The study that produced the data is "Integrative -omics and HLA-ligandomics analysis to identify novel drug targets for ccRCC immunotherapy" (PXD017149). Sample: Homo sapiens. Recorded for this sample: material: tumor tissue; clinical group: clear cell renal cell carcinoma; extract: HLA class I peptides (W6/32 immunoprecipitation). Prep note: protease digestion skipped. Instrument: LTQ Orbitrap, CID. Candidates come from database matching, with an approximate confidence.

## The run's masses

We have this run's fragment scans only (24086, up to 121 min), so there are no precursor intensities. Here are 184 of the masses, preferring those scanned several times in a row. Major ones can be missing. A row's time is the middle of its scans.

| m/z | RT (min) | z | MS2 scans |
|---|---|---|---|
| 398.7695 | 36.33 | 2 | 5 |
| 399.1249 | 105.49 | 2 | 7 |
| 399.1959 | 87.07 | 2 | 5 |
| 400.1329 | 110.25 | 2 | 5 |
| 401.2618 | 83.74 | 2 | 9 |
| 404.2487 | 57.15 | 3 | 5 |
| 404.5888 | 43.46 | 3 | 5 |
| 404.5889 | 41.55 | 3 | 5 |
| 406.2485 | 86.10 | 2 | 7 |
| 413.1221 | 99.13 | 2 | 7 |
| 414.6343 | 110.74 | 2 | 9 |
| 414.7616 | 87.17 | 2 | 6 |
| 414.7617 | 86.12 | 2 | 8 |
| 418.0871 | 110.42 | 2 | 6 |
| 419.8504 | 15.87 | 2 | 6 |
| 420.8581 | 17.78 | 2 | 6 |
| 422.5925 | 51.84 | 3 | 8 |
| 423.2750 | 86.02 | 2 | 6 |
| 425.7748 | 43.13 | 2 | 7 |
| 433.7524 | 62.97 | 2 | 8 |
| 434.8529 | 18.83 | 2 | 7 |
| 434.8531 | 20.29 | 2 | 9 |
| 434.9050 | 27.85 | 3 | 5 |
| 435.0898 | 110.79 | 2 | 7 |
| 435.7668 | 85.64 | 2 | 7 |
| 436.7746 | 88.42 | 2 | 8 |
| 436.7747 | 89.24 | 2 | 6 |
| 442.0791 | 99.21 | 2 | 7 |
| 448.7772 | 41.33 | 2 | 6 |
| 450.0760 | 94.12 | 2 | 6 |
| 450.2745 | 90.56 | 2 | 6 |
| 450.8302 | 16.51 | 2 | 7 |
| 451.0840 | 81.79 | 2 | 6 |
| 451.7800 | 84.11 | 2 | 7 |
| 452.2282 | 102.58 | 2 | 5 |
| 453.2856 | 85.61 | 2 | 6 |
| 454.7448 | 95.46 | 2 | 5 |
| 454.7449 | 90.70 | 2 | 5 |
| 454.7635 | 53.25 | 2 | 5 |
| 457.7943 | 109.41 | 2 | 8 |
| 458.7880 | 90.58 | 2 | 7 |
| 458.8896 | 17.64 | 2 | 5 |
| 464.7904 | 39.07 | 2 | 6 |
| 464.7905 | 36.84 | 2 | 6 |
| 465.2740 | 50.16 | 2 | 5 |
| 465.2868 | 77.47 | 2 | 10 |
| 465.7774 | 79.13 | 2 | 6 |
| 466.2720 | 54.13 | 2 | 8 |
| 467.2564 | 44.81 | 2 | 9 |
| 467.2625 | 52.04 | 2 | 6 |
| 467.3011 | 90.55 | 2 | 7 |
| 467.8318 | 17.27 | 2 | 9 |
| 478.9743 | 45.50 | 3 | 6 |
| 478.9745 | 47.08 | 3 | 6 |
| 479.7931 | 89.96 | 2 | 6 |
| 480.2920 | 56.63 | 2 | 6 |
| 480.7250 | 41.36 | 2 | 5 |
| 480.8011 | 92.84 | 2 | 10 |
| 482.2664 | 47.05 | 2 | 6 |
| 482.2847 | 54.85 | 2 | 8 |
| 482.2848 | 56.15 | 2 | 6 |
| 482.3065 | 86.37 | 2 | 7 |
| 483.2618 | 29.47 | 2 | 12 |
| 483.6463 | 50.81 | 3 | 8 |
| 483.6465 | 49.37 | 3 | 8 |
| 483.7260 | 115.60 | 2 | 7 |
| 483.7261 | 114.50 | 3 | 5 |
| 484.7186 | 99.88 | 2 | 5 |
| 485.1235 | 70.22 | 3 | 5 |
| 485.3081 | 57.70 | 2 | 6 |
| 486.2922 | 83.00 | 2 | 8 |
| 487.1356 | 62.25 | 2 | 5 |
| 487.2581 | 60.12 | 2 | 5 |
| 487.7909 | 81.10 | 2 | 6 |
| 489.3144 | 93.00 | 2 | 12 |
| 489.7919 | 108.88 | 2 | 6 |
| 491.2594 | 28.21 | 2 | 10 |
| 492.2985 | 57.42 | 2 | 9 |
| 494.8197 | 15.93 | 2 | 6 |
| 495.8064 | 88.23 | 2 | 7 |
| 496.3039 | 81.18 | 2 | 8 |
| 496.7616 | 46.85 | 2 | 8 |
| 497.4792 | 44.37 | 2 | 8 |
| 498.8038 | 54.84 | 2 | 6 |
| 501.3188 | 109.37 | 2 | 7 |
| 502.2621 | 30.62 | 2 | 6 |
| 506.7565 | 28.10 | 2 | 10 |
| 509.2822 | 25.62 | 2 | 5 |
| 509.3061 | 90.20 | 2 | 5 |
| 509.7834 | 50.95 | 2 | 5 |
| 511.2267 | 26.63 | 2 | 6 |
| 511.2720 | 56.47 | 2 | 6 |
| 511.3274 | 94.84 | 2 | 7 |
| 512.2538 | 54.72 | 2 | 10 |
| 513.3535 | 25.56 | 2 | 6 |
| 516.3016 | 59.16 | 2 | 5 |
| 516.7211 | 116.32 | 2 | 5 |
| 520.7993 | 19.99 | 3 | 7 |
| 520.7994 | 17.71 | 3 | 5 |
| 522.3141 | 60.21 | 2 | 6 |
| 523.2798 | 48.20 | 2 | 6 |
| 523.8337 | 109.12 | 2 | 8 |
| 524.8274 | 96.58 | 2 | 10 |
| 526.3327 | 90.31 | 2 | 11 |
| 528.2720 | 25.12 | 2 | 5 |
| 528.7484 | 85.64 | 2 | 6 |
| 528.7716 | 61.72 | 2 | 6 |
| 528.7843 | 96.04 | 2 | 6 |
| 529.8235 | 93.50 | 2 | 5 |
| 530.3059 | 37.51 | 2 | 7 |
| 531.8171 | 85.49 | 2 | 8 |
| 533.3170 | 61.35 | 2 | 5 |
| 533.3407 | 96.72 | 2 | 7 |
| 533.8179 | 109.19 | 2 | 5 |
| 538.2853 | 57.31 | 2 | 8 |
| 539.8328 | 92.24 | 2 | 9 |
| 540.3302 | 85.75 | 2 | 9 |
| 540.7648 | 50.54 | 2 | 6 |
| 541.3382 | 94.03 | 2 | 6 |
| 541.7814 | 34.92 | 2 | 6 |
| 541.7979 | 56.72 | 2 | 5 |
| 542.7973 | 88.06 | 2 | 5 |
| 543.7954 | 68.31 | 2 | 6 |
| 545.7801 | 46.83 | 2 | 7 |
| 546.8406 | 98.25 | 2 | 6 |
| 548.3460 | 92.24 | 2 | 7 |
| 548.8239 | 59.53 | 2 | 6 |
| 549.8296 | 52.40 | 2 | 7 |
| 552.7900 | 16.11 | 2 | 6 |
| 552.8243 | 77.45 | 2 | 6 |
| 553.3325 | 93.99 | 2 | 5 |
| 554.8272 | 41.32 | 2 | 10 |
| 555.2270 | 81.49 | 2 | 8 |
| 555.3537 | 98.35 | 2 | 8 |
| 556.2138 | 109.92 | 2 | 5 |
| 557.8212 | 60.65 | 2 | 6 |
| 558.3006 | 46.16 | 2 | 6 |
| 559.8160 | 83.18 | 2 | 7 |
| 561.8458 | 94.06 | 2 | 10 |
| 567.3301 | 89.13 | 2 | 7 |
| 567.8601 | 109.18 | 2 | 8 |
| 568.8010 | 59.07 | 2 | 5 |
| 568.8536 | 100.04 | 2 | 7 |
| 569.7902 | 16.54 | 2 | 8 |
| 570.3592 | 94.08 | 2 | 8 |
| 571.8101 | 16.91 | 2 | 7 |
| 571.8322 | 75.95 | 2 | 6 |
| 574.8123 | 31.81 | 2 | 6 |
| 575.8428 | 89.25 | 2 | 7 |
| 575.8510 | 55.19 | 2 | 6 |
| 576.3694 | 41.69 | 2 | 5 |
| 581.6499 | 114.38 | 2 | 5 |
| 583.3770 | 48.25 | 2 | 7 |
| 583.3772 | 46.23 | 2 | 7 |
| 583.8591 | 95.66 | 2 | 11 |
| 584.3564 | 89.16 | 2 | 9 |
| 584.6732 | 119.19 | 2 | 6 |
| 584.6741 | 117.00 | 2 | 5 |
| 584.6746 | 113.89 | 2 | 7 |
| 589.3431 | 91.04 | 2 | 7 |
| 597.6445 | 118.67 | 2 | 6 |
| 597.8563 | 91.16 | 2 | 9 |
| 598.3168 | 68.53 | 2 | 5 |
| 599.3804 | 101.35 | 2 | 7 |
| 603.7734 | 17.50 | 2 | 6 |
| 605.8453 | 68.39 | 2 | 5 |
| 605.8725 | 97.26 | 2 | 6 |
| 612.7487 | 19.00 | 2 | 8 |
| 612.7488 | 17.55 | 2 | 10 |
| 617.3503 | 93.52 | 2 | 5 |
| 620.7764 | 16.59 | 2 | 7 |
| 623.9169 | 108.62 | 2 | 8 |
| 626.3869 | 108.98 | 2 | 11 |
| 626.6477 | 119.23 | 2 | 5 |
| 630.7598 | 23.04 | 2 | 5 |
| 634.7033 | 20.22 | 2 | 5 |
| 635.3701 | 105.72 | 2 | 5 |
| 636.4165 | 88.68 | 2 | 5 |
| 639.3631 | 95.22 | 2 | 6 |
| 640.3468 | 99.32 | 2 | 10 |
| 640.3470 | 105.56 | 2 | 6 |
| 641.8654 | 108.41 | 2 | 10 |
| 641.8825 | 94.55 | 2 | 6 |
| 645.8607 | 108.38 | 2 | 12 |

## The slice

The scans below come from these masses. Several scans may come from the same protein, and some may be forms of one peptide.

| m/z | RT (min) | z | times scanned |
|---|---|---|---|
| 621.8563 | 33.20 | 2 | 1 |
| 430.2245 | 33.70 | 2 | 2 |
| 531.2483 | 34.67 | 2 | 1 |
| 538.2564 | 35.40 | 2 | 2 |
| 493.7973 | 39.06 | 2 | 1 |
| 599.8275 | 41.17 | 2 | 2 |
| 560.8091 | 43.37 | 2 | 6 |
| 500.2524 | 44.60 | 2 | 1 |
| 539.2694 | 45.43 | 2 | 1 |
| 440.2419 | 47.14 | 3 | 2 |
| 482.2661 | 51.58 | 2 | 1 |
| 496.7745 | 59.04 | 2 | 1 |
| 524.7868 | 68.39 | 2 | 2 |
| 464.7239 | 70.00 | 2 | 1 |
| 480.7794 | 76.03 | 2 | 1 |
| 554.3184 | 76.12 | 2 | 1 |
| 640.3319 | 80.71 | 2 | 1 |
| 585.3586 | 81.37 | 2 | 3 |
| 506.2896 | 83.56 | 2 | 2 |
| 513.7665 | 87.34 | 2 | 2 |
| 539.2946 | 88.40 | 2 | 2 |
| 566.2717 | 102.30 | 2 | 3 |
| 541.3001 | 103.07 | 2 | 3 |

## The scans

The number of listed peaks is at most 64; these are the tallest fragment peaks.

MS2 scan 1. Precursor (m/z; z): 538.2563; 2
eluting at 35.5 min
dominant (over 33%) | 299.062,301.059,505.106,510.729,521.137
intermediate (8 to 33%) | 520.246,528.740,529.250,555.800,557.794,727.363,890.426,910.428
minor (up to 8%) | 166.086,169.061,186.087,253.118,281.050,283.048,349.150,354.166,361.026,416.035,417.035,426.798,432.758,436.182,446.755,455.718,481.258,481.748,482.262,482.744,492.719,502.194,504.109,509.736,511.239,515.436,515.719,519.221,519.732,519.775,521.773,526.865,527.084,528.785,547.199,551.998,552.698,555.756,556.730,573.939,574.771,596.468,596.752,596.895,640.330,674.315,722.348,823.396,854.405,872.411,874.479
Candidate: GQYSTGKTSF
Confidence: high
Alternatives: n/a
Source protein: EH domain-containing protein 2 (EHD2, Q9NZN4)
Assignments:
* 166.086 = y1
* 169.061 = b2-NH3
* 186.087 = b2
* 253.118 = y2
* 349.150 = b3
* 354.166 = y3
* 436.182 = b4
* 455.718 = b9^2+
* 482.262 = y4
* 519.221 = b5-H2O
* 529.250 = parent-H2O^2+
* 640.330 = y6
* 722.348 = b7
* 727.363 = y7
* 823.396 = b8
* 872.411 = y8-H2O
* 890.426 = y8
* 910.428 = b9

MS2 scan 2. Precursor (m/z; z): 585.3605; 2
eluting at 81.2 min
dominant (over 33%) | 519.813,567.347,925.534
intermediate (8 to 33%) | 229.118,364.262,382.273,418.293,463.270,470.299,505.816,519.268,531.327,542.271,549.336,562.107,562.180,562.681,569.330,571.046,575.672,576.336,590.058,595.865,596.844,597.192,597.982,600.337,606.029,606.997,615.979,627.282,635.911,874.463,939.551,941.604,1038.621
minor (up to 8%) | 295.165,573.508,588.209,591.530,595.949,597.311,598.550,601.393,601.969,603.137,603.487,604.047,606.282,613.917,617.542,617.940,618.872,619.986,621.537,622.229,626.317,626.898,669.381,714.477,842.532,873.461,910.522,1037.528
Candidate: VEVQLKDLIL
Confidence: high
Alternatives: n/a
Source protein: Pre-mRNA-processing-splicing factor 8 (PRPF8, Q6P2Q9)
Assignments:
* 229.118 = b2
* 463.270 = b8^2+
* 470.299 = internal LKDL
* 519.813 = b9^2+
* 569.330 = b5
* 601.393 = y5
* 714.477 = y6
* 842.532 = y7
* 925.534 = b8
* 941.604 = y8
* 1038.621 = b9

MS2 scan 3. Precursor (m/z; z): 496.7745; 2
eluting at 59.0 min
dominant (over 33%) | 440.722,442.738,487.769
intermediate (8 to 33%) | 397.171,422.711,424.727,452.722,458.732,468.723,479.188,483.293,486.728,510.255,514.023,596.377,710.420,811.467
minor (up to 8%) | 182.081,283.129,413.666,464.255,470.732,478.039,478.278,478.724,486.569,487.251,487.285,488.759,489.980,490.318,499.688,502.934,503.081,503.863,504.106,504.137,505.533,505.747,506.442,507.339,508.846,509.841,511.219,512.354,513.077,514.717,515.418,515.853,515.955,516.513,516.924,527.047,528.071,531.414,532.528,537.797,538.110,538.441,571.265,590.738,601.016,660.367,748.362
Candidate: LIAGQINTY
Confidence: high
Alternatives: n/a
Source protein: Eukaryotic translation initiation factor 3 subunit H (EIF3H, O15372)
Assignments:
* 182.081 = y1
* 283.129 = y2
* 397.171 = y3
* 483.293 = b5
* 487.769 = parent-H2O^2+
* 510.255 = y4
* 596.377 = b6
* 710.420 = b7
* 748.362 = y7-H2O
* 811.467 = b8

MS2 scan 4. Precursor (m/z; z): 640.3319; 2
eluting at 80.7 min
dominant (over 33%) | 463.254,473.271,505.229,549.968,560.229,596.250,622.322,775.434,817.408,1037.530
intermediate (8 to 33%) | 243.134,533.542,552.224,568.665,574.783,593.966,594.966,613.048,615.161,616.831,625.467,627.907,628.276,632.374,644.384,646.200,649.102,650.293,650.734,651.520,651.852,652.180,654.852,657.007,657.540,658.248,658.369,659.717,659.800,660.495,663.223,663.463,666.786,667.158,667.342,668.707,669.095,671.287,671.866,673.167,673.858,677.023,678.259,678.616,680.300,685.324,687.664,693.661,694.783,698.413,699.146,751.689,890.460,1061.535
Candidate: IEFDPSKPFSL
Confidence: fairly high
Alternatives: n/a
Source protein: DNA repair endonuclease XPF (ERCC4, Q92889)
Assignments:
* 243.134 = b2
* 463.254 = y4
* 505.229 = b4
* 574.783 = b10^2+
* 775.434 = y7
* 817.408 = b7
* 890.460 = y8
* 1037.530 = y9
* 1061.535 = b9

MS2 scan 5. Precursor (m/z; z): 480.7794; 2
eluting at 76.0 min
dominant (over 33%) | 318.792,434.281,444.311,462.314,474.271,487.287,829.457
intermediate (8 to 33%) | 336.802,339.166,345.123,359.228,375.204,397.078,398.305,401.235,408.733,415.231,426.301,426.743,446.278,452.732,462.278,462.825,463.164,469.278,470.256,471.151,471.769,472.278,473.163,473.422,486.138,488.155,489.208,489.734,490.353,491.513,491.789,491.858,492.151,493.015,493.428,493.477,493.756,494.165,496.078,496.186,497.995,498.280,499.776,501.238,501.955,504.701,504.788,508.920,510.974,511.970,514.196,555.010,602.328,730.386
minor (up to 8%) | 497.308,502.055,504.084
Candidate: FAVGVQQVL
Confidence: high
Alternatives: n/a
Source protein: Importin-7 (IPO7, O95373)
Assignments:
* 359.228 = y3
* 375.204 = b4
* 446.278 = a5
* 469.278 = y4-H2O
* 470.256 = y4-NH3
* 471.769 = parent-H2O^2+
* 474.271 = b5
* 487.287 = y4
* 602.328 = b6
* 730.386 = b7
* 829.457 = b8

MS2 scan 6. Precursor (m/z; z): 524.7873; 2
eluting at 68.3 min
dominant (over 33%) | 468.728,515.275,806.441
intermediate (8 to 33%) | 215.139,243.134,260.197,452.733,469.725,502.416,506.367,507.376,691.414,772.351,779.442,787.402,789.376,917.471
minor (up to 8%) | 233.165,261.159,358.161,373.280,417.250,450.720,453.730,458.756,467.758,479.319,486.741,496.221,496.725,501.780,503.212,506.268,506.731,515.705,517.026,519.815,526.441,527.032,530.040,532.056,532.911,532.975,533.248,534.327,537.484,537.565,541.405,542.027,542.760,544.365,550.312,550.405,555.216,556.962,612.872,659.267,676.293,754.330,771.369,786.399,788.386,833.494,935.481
Candidate: LEDGNFLKL
Confidence: high
Alternatives: n/a
Source protein: 5'-nucleotidase domain-containing protein 1 (NT5DC1, Q5TFE4)
Assignments:
* 215.139 = a2
* 233.165 = internal FL-CO
* 243.134 = b2
* 260.197 = y2
* 261.159 = internal FL
* 358.161 = b3
* 373.280 = y3
* 659.267 = b6-NH3
* 676.293 = b6
* 691.414 = y6
* 771.369 = b7-H2O
* 772.351 = b7-NH3
* 789.376 = b7
* 806.441 = y7
* 917.471 = b8
* 935.481 = y8

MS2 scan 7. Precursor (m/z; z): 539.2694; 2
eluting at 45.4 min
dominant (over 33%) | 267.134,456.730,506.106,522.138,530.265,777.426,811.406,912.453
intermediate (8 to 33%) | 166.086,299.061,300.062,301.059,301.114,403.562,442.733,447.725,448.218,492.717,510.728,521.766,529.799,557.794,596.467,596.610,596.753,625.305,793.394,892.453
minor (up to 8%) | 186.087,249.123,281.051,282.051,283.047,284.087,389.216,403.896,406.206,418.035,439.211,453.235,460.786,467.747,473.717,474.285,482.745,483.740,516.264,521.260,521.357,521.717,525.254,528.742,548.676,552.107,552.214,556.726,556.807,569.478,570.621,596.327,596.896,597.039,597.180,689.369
Candidate: GQDPARSVTF
Confidence: high
Alternatives: n/a
Source protein: Sialoadhesin (SIGLEC1, Q9BZZ2)
Assignments:
* 166.086 = y1
* 186.087 = b2
* 249.123 = y2-H2O
* 267.134 = y2
* 284.087 = b3-NH3
* 301.114 = b3
* 389.216 = y7^2+
* 406.206 = b8^2+
* 447.725 = b9-H2O^2+
* 448.218 = b9-NH3^2+
* 453.235 = y4
* 456.730 = b9^2+
* 530.265 = parent-H2O^2+
* 625.305 = b6
* 777.426 = y7
* 793.394 = b8-H2O
* 811.406 = b8
* 892.453 = y8
* 912.453 = b9

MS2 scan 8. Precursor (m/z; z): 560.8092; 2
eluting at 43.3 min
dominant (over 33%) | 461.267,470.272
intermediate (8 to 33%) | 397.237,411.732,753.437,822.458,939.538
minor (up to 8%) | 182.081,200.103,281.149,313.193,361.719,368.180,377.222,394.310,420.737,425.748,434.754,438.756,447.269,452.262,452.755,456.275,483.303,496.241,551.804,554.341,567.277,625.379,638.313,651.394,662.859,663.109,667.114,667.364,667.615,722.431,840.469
Candidate: LRNQLQSVY
Confidence: fairly high
Alternatives: n/a
Source protein: Polycomb group RING finger protein 1 (PCGF1, Q9BSM1)
Assignments:
* 182.081 = y1
* 281.149 = y2
* 313.193 = b5^2+
* 368.180 = y3
* 377.222 = b6^2+
* 411.732 = b7-H2O^2+
* 420.737 = b7^2+
* 461.267 = b8-H2O^2+
* 470.272 = b8^2+
* 496.241 = y4
* 551.804 = parent-H2O^2+
* 625.379 = b5
* 753.437 = b6
* 822.458 = b7-H2O
* 840.469 = b7
* 939.538 = b8

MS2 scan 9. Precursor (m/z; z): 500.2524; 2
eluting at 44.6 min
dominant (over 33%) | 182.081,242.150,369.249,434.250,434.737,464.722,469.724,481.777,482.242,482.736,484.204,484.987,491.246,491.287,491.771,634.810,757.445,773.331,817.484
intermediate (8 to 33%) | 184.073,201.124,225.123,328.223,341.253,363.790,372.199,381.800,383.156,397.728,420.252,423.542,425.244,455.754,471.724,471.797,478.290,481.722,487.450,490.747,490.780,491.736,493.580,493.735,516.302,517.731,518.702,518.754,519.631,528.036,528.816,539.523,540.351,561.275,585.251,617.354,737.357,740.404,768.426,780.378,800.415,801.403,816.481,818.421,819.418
Candidate: IITSTTSNY
Confidence: high
Alternatives: n/a
Source protein: Pre-mRNA-processing-splicing factor 8 (PRPF8, Q6P2Q9)
Assignments:
* 182.081 = y1
* 328.223 = b3
* 383.156 = y3
* 484.204 = y4
* 491.246 = parent-H2O^2+
* 491.736 = parent-NH3^2+
* 516.302 = b5
* 585.251 = y5
* 617.354 = b6
* 773.331 = y7
* 800.415 = b8-H2O
* 801.403 = b8-NH3
* 818.421 = b8
* 819.418 = b8 13C

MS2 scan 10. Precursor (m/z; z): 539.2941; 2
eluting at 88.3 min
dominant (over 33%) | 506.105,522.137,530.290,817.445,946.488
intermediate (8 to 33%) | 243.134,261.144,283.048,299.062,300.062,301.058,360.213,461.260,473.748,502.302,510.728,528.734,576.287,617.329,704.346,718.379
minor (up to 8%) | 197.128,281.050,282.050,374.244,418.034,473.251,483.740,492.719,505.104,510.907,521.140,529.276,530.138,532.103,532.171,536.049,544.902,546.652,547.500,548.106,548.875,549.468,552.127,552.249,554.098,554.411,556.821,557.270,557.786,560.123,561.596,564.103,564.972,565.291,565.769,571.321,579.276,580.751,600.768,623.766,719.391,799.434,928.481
Candidate: FLLQDTVEL
Confidence: high
Alternatives: n/a
Source protein: Eukaryotic translation initiation factor 4 gamma 2 (EIF4G2, P78344)
Assignments:
* 243.134 = y2-H2O
* 261.144 = y2
* 360.213 = y3
* 374.244 = b3
* 461.260 = y4
* 502.302 = b4
* 530.290 = parent-H2O^2+
* 576.287 = y5
* 617.329 = b5
* 704.346 = y6
* 718.379 = b6
* 799.434 = b7-H2O
* 817.445 = b7
* 928.481 = b8-H2O
* 946.488 = b8

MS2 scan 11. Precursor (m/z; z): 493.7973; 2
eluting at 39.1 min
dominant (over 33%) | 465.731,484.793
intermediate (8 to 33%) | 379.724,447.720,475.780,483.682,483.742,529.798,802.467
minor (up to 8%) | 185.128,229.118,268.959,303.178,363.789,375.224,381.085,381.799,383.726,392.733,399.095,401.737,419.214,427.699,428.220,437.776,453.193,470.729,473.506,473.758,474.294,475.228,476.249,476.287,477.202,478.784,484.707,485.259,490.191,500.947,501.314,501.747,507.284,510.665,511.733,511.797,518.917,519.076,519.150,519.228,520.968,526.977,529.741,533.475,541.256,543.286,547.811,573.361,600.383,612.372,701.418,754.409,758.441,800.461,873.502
Candidate: IATQVVVEK
Confidence: high
Alternatives: n/a
Source protein: Valine--tRNA ligase (VARS1, P26640)
Assignments:
* 185.128 = b2
* 375.224 = y3
* 392.733 = y7-H2O^2+
* 401.737 = y7^2+
* 474.294 = y4
* 484.793 = parent-H2O^2+
* 573.361 = y5
* 612.372 = b6
* 701.418 = y6
* 802.467 = y7
* 873.502 = y8

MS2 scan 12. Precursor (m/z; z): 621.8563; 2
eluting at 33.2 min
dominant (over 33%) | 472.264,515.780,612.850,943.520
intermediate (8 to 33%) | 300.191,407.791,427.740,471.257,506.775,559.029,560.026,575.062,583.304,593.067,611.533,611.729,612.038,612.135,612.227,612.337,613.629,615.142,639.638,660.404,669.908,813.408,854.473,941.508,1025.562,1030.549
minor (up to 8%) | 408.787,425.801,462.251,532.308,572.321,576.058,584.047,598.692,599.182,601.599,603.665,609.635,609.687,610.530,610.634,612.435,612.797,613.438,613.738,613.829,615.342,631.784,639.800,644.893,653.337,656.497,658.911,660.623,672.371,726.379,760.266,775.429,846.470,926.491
Candidate: VLSPADKTNVKA
Confidence: high
Alternatives: n/a
Source protein: Hemoglobin subunit alpha (HBA1, P69905) (or a close relative)
Assignments:
* 300.191 = b3
* 472.264 = y9^2+
* 506.775 = y10-H2O^2+
* 515.780 = y10^2+
* 532.308 = y5
* 572.321 = y11^2+
* 583.304 = b6
* 612.850 = parent-H2O^2+
* 660.404 = y6
* 775.429 = y7
* 846.470 = y8
* 926.491 = b9
* 943.520 = y9
* 1025.562 = b10
* 1030.549 = y10

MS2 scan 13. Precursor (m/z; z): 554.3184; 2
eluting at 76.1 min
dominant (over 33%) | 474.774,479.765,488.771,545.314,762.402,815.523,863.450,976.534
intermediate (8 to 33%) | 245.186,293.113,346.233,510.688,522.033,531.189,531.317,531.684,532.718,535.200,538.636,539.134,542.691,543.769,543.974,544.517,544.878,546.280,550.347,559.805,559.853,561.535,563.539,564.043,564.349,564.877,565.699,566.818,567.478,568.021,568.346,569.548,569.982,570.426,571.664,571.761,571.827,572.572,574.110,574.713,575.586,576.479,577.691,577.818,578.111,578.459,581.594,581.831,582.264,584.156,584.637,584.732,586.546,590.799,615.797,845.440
Candidate: YEKIDLTLL
Confidence: high
Alternatives: n/a
Source protein: Pre-mRNA-processing-splicing factor 8 (PRPF8, Q6P2Q9)
Assignments:
* 245.186 = y2
* 293.113 = b2
* 346.233 = y3
* 479.765 = b8-H2O^2+
* 488.771 = b8^2+
* 545.314 = parent-H2O^2+
* 762.402 = b6
* 815.523 = y7
* 845.440 = b7-H2O
* 863.450 = b7
* 976.534 = b8

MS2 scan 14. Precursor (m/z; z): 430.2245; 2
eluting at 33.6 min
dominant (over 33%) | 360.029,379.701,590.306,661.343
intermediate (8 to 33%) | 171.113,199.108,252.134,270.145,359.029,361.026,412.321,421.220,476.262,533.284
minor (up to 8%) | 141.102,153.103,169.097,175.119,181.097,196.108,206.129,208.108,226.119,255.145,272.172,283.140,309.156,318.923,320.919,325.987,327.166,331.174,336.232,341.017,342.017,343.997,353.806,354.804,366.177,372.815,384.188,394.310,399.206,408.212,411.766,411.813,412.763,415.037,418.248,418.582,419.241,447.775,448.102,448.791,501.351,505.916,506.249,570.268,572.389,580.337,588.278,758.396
Candidate: TPAGGGFPR
Confidence: high
Alternatives: n/a
Source protein: mRNA decay activator protein ZFP36L1 (ZFP36L1, Q07352)
Assignments:
* 141.102 = internal PA-CO
* 169.097 = internal PA
* 171.113 = a2
* 175.119 = y1
* 181.097 = b2-H2O
* 199.108 = b2
* 226.119 = internal PAG
* 252.134 = b3-H2O
* 255.145 = y2-NH3
* 270.145 = b3
* 272.172 = y2
* 283.140 = internal PAGG
* 309.156 = b4-H2O
* 327.166 = b4
* 331.174 = y7^2+
* 366.177 = b5-H2O
* 379.701 = y8^2+
* 384.188 = b5
* 419.241 = y3
* 421.220 = parent-H2O^2+
* 476.262 = y4
* 533.284 = y5
* 570.268 = b7-H2O
* 588.278 = b7
* 590.306 = y6
* 661.343 = y7
* 758.396 = y8

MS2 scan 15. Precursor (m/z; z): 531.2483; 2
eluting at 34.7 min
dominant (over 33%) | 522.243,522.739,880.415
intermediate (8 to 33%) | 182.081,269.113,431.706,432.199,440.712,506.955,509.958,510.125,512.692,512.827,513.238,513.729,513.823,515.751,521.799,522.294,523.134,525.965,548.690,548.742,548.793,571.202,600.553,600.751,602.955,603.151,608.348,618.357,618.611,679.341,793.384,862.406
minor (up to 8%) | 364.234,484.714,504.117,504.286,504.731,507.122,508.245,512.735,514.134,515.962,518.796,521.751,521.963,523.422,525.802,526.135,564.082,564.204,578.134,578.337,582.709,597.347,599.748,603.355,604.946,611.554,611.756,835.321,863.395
Candidate: LIHEGENSY
Confidence: high
Alternatives: n/a
Source protein: Zinc finger protein 460 (ZNF460, Q14592)
Assignments:
* 182.081 = y1
* 269.113 = y2
* 364.234 = b3
* 431.706 = b8-H2O^2+
* 432.199 = b8-NH3^2+
* 440.712 = b8^2+
* 522.243 = parent-H2O^2+
* 522.739 = parent-NH3^2+
* 679.341 = b6
* 793.384 = b7
* 835.321 = y7
* 862.406 = b8-H2O
* 863.395 = b8-NH3
* 880.415 = b8

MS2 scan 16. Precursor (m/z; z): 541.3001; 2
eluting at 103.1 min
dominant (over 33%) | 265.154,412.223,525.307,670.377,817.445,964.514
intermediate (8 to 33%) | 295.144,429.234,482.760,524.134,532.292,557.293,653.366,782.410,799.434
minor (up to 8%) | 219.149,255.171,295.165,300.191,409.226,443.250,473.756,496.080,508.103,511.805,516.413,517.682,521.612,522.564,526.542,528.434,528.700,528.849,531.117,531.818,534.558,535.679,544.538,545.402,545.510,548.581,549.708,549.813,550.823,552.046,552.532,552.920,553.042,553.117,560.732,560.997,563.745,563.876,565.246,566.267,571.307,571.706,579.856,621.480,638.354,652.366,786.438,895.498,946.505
Candidate: SVIEQLFFV
Confidence: high
Alternatives: n/a
Source protein: COUP transcription factor 2 (NR2F2, P24468) (or a close relative)
Assignments:
* 265.154 = y2
* 295.144 = internal FF
* 300.191 = b3
* 412.223 = y3
* 429.234 = b4
* 525.307 = y4
* 532.292 = parent-H2O^2+
* 557.293 = b5
* 652.366 = b6-H2O
* 653.366 = y5
* 670.377 = b6
* 782.410 = y6
* 799.434 = b7-H2O
* 817.445 = b7
* 895.498 = y7
* 946.505 = b8-H2O
* 964.514 = b8

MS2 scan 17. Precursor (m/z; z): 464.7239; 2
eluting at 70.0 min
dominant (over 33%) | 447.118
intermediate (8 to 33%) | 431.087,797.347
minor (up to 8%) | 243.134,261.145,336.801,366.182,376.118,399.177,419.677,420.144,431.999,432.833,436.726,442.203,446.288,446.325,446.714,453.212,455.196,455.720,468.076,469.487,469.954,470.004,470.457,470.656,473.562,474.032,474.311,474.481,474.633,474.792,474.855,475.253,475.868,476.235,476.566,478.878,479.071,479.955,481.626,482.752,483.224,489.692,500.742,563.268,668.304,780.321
Candidate: FAFSSQEL
Confidence: fairly high
Alternatives: n/a
Source protein: mRNA decay activator protein ZFP36L1 (ZFP36L1, Q07352)
Assignments:
* 243.134 = y2-H2O
* 261.145 = y2
* 366.182 = b3
* 453.212 = b4
* 455.720 = parent-H2O^2+
* 476.235 = y4
* 563.268 = y5
* 668.304 = b6
* 780.321 = b7-NH3
* 797.347 = b7

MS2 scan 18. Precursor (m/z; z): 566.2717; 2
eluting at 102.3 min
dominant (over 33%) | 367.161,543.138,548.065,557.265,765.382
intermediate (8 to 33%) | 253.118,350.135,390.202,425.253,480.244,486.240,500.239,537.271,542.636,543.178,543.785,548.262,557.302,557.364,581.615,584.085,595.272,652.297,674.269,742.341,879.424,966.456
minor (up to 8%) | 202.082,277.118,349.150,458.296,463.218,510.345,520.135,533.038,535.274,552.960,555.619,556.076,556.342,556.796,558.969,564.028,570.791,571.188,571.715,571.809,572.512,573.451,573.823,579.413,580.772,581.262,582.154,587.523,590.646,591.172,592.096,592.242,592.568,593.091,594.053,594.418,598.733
Candidate: FEIFDLNSF
Confidence: high
Alternatives: n/a
Source protein: Myosin-9 (MYH9, P35579)
Assignments:
* 202.082 = internal NS
* 253.118 = y2
* 277.118 = b2
* 349.150 = y3-H2O
* 350.135 = y3-NH3
* 367.161 = y3
* 390.202 = b3
* 463.218 = y4-NH3
* 480.244 = y4
* 537.271 = b4
* 557.265 = parent-H2O^2+
* 595.272 = y5
* 652.297 = b5
* 742.341 = y6
* 765.382 = b6
* 879.424 = b7
* 966.456 = b8

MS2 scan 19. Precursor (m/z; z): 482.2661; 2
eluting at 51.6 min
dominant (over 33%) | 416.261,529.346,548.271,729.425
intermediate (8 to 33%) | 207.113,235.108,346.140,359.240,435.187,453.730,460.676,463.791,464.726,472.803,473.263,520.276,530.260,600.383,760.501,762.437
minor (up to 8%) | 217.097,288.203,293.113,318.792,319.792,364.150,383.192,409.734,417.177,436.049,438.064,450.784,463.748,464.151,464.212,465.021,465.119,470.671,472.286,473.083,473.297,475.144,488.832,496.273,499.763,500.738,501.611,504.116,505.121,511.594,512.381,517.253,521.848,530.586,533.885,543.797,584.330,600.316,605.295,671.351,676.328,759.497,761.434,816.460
Candidate: FSEAIGALR
Confidence: high
Alternatives: n/a
Source protein: EH domain-containing protein 2 (EHD2, Q9NZN4)
Assignments:
* 207.113 = a2
* 217.097 = b2-H2O
* 235.108 = b2
* 288.203 = y2
* 346.140 = b3-H2O
* 359.240 = y3
* 364.150 = b3
* 416.261 = y4
* 417.177 = b4-H2O
* 435.187 = b4
* 473.263 = parent-H2O^2+
* 520.276 = a5
* 529.346 = y5
* 530.260 = b5-H2O
* 548.271 = b5
* 600.383 = y6
* 605.295 = b6
* 676.328 = b7
* 729.425 = y7
* 816.460 = y8

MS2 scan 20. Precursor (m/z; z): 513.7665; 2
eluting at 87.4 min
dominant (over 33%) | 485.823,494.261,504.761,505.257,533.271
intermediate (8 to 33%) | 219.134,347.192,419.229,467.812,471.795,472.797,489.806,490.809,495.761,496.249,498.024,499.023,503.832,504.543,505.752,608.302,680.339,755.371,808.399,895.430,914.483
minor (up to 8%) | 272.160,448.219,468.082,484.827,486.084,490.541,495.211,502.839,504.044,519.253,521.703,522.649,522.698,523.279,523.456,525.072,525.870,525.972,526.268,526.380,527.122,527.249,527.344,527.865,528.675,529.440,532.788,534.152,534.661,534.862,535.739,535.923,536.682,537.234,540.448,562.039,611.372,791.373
Candidate: SAIFNFQSL
Confidence: high
Alternatives: n/a
Source protein: Protein kish-A (TMEM167A, Q8TBQ9)
Assignments:
* 219.134 = y2
* 272.160 = b3
* 347.192 = y3
* 419.229 = b4
* 494.261 = y4
* 504.761 = parent-H2O^2+
* 505.257 = parent-NH3^2+
* 533.271 = b5
* 608.302 = y5
* 680.339 = b6
* 755.371 = y6
* 791.373 = b7-NH3
* 808.399 = b7
* 895.430 = b8

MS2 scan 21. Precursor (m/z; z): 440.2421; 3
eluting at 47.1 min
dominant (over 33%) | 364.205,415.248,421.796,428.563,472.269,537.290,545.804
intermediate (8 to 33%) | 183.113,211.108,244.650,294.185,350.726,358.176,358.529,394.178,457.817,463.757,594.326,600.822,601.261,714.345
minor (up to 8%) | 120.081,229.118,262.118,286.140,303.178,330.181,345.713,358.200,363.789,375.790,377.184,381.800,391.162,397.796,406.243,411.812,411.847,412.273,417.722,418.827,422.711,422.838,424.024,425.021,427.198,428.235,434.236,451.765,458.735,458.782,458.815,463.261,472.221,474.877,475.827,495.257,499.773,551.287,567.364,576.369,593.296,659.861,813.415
Candidate: EVFNELVGKQR
Confidence: high
Alternatives: n/a
Source protein: Integrin beta-1 (ITGB1, P05556)
Assignments:
* 120.081 = immonium F
* 211.108 = b2-H2O
* 229.118 = b2
* 244.650 = y4^2+
* 262.118 = internal FN
* 294.185 = y5^2+
* 303.178 = y2
* 350.726 = y6^2+
* 358.176 = b3-H2O
* 364.205 = y9^3+
* 391.162 = internal FNE
* 406.243 = y7-H2O^2+
* 415.248 = y7^2+
* 434.236 = parent-H2O^3+
* 463.261 = y8-H2O^2+
* 463.757 = y8-NH3^2+
* 472.221 = b4-H2O
* 472.269 = y8^2+
* 499.773 = b9-H2O^2+
* 537.290 = y9-NH3^2+
* 545.804 = y9^2+
* 601.261 = b5-H2O
* 659.861 = parent^2+
* 714.345 = b6-H2O
* 813.415 = b7-H2O

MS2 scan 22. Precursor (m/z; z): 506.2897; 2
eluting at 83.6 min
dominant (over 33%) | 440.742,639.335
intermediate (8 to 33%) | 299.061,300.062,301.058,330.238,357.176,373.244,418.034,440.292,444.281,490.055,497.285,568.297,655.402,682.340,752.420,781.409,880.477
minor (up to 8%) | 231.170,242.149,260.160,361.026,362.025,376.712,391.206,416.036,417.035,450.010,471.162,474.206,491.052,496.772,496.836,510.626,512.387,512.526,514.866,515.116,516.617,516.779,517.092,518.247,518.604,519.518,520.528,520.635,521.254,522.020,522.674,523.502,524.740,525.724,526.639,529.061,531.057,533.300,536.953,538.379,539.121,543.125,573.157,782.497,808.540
Candidate: VEPLEAIQL
Confidence: high
Alternatives: n/a
Source protein: Pre-mRNA-processing-splicing factor 8 (PRPF8, Q6P2Q9)
Assignments:
* 242.149 = y2-H2O
* 260.160 = y2
* 373.244 = y3
* 444.281 = y4
* 497.285 = parent-H2O^2+
* 568.297 = b5
* 639.335 = b6
* 752.420 = b7
* 880.477 = b8

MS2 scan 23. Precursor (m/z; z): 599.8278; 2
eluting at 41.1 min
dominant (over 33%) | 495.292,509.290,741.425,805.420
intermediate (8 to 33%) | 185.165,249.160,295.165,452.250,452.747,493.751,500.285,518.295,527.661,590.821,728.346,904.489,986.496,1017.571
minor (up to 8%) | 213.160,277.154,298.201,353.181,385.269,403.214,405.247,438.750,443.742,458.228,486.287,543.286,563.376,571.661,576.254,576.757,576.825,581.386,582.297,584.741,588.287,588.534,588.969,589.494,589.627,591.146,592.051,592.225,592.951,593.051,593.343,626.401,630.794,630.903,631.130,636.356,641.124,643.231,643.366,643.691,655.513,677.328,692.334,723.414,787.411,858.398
Candidate: LVKREDYLY
Confidence: high
Alternatives: n/a
Source protein: NADH dehydrogenase [ubiquinone] 1 subunit C2 (NDUFC2, O95298) (or a close relative)
Assignments:
* 185.165 = a2
* 213.160 = b2
* 277.154 = y2-H2O
* 295.165 = y2
* 443.742 = b7-H2O^2+
* 452.747 = b7^2+
* 458.228 = y3
* 493.751 = y7^2+
* 500.285 = b8-H2O^2+
* 509.290 = b8^2+
* 543.286 = y8^2+
* 590.821 = parent-H2O^2+
* 626.401 = b5
* 723.414 = b6-H2O
* 741.425 = b6
* 858.398 = y6
* 904.489 = b7
* 986.496 = y7
* 1017.571 = b8

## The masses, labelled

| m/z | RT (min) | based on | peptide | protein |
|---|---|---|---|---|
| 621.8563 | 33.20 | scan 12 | VLSPADKTNVKA | HBA1 (or a close relative) |
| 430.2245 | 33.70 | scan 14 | TPAGGGFPR | ZFP36L1 |
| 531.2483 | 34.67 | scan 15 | LIHEGENSY | ZNF460 |
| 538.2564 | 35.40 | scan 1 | GQYSTGKTSF | EHD2 |
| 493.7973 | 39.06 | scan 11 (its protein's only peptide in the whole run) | IATQVVVEK | VARS1 (rests on one peptide) |
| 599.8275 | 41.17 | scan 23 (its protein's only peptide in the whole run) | LVKREDYLY | NDUFC2 (or a close relative) (rests on one peptide) |
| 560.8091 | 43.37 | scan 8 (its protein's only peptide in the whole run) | LRNQLQSVY | PCGF1 (rests on one peptide) |
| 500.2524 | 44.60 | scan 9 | IITSTTSNY | PRPF8 |
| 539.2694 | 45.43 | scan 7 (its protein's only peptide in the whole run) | GQDPARSVTF | SIGLEC1 (rests on one peptide) |
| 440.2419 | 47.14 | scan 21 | EVFNELVGKQR | ITGB1 |
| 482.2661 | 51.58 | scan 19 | FSEAIGALR | EHD2 |
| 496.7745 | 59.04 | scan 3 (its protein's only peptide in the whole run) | LIAGQINTY | EIF3H (rests on one peptide) |
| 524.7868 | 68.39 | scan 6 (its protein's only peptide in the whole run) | LEDGNFLKL | NT5DC1 (rests on one peptide) |
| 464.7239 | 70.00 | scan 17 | FAFSSQEL | ZFP36L1 |
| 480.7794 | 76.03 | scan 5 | FAVGVQQVL | IPO7 |
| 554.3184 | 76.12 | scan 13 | YEKIDLTLL | PRPF8 |
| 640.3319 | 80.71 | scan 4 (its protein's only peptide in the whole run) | IEFDPSKPFSL | ERCC4 (rests on one peptide) |
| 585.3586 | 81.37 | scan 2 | VEVQLKDLIL | PRPF8 |
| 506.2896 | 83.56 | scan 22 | VEPLEAIQL | PRPF8 |
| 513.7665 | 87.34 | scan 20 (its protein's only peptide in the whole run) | SAIFNFQSL | TMEM167A (rests on one peptide) |
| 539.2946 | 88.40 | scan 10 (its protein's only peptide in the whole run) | FLLQDTVEL | EIF4G2 (rests on one peptide) |
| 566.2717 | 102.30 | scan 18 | FEIFDLNSF | MYH9 |
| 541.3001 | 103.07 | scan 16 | SVIEQLFFV | NR2F2 (or a close relative) |

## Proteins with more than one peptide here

- Scans 1 and 19: 2 peptides of EH domain-containing protein 2 (EHD2, Q9NZN4). These scans cover residues 65-74 and 200-208 of its 543 residues.
- Scans 2, 9, 13 and 22: 4 peptides of Pre-mRNA-processing-splicing factor 8 (PRPF8, Q6P2Q9). These scans cover residues 185-193, 985-993, 1979-1988 and 2054-2062 of its 2335 residues.
- Scans 14 and 17: 2 peptides of mRNA decay activator protein ZFP36L1 (ZFP36L1, Q07352). These scans cover residues 43-51 and 251-258 of its 338 residues.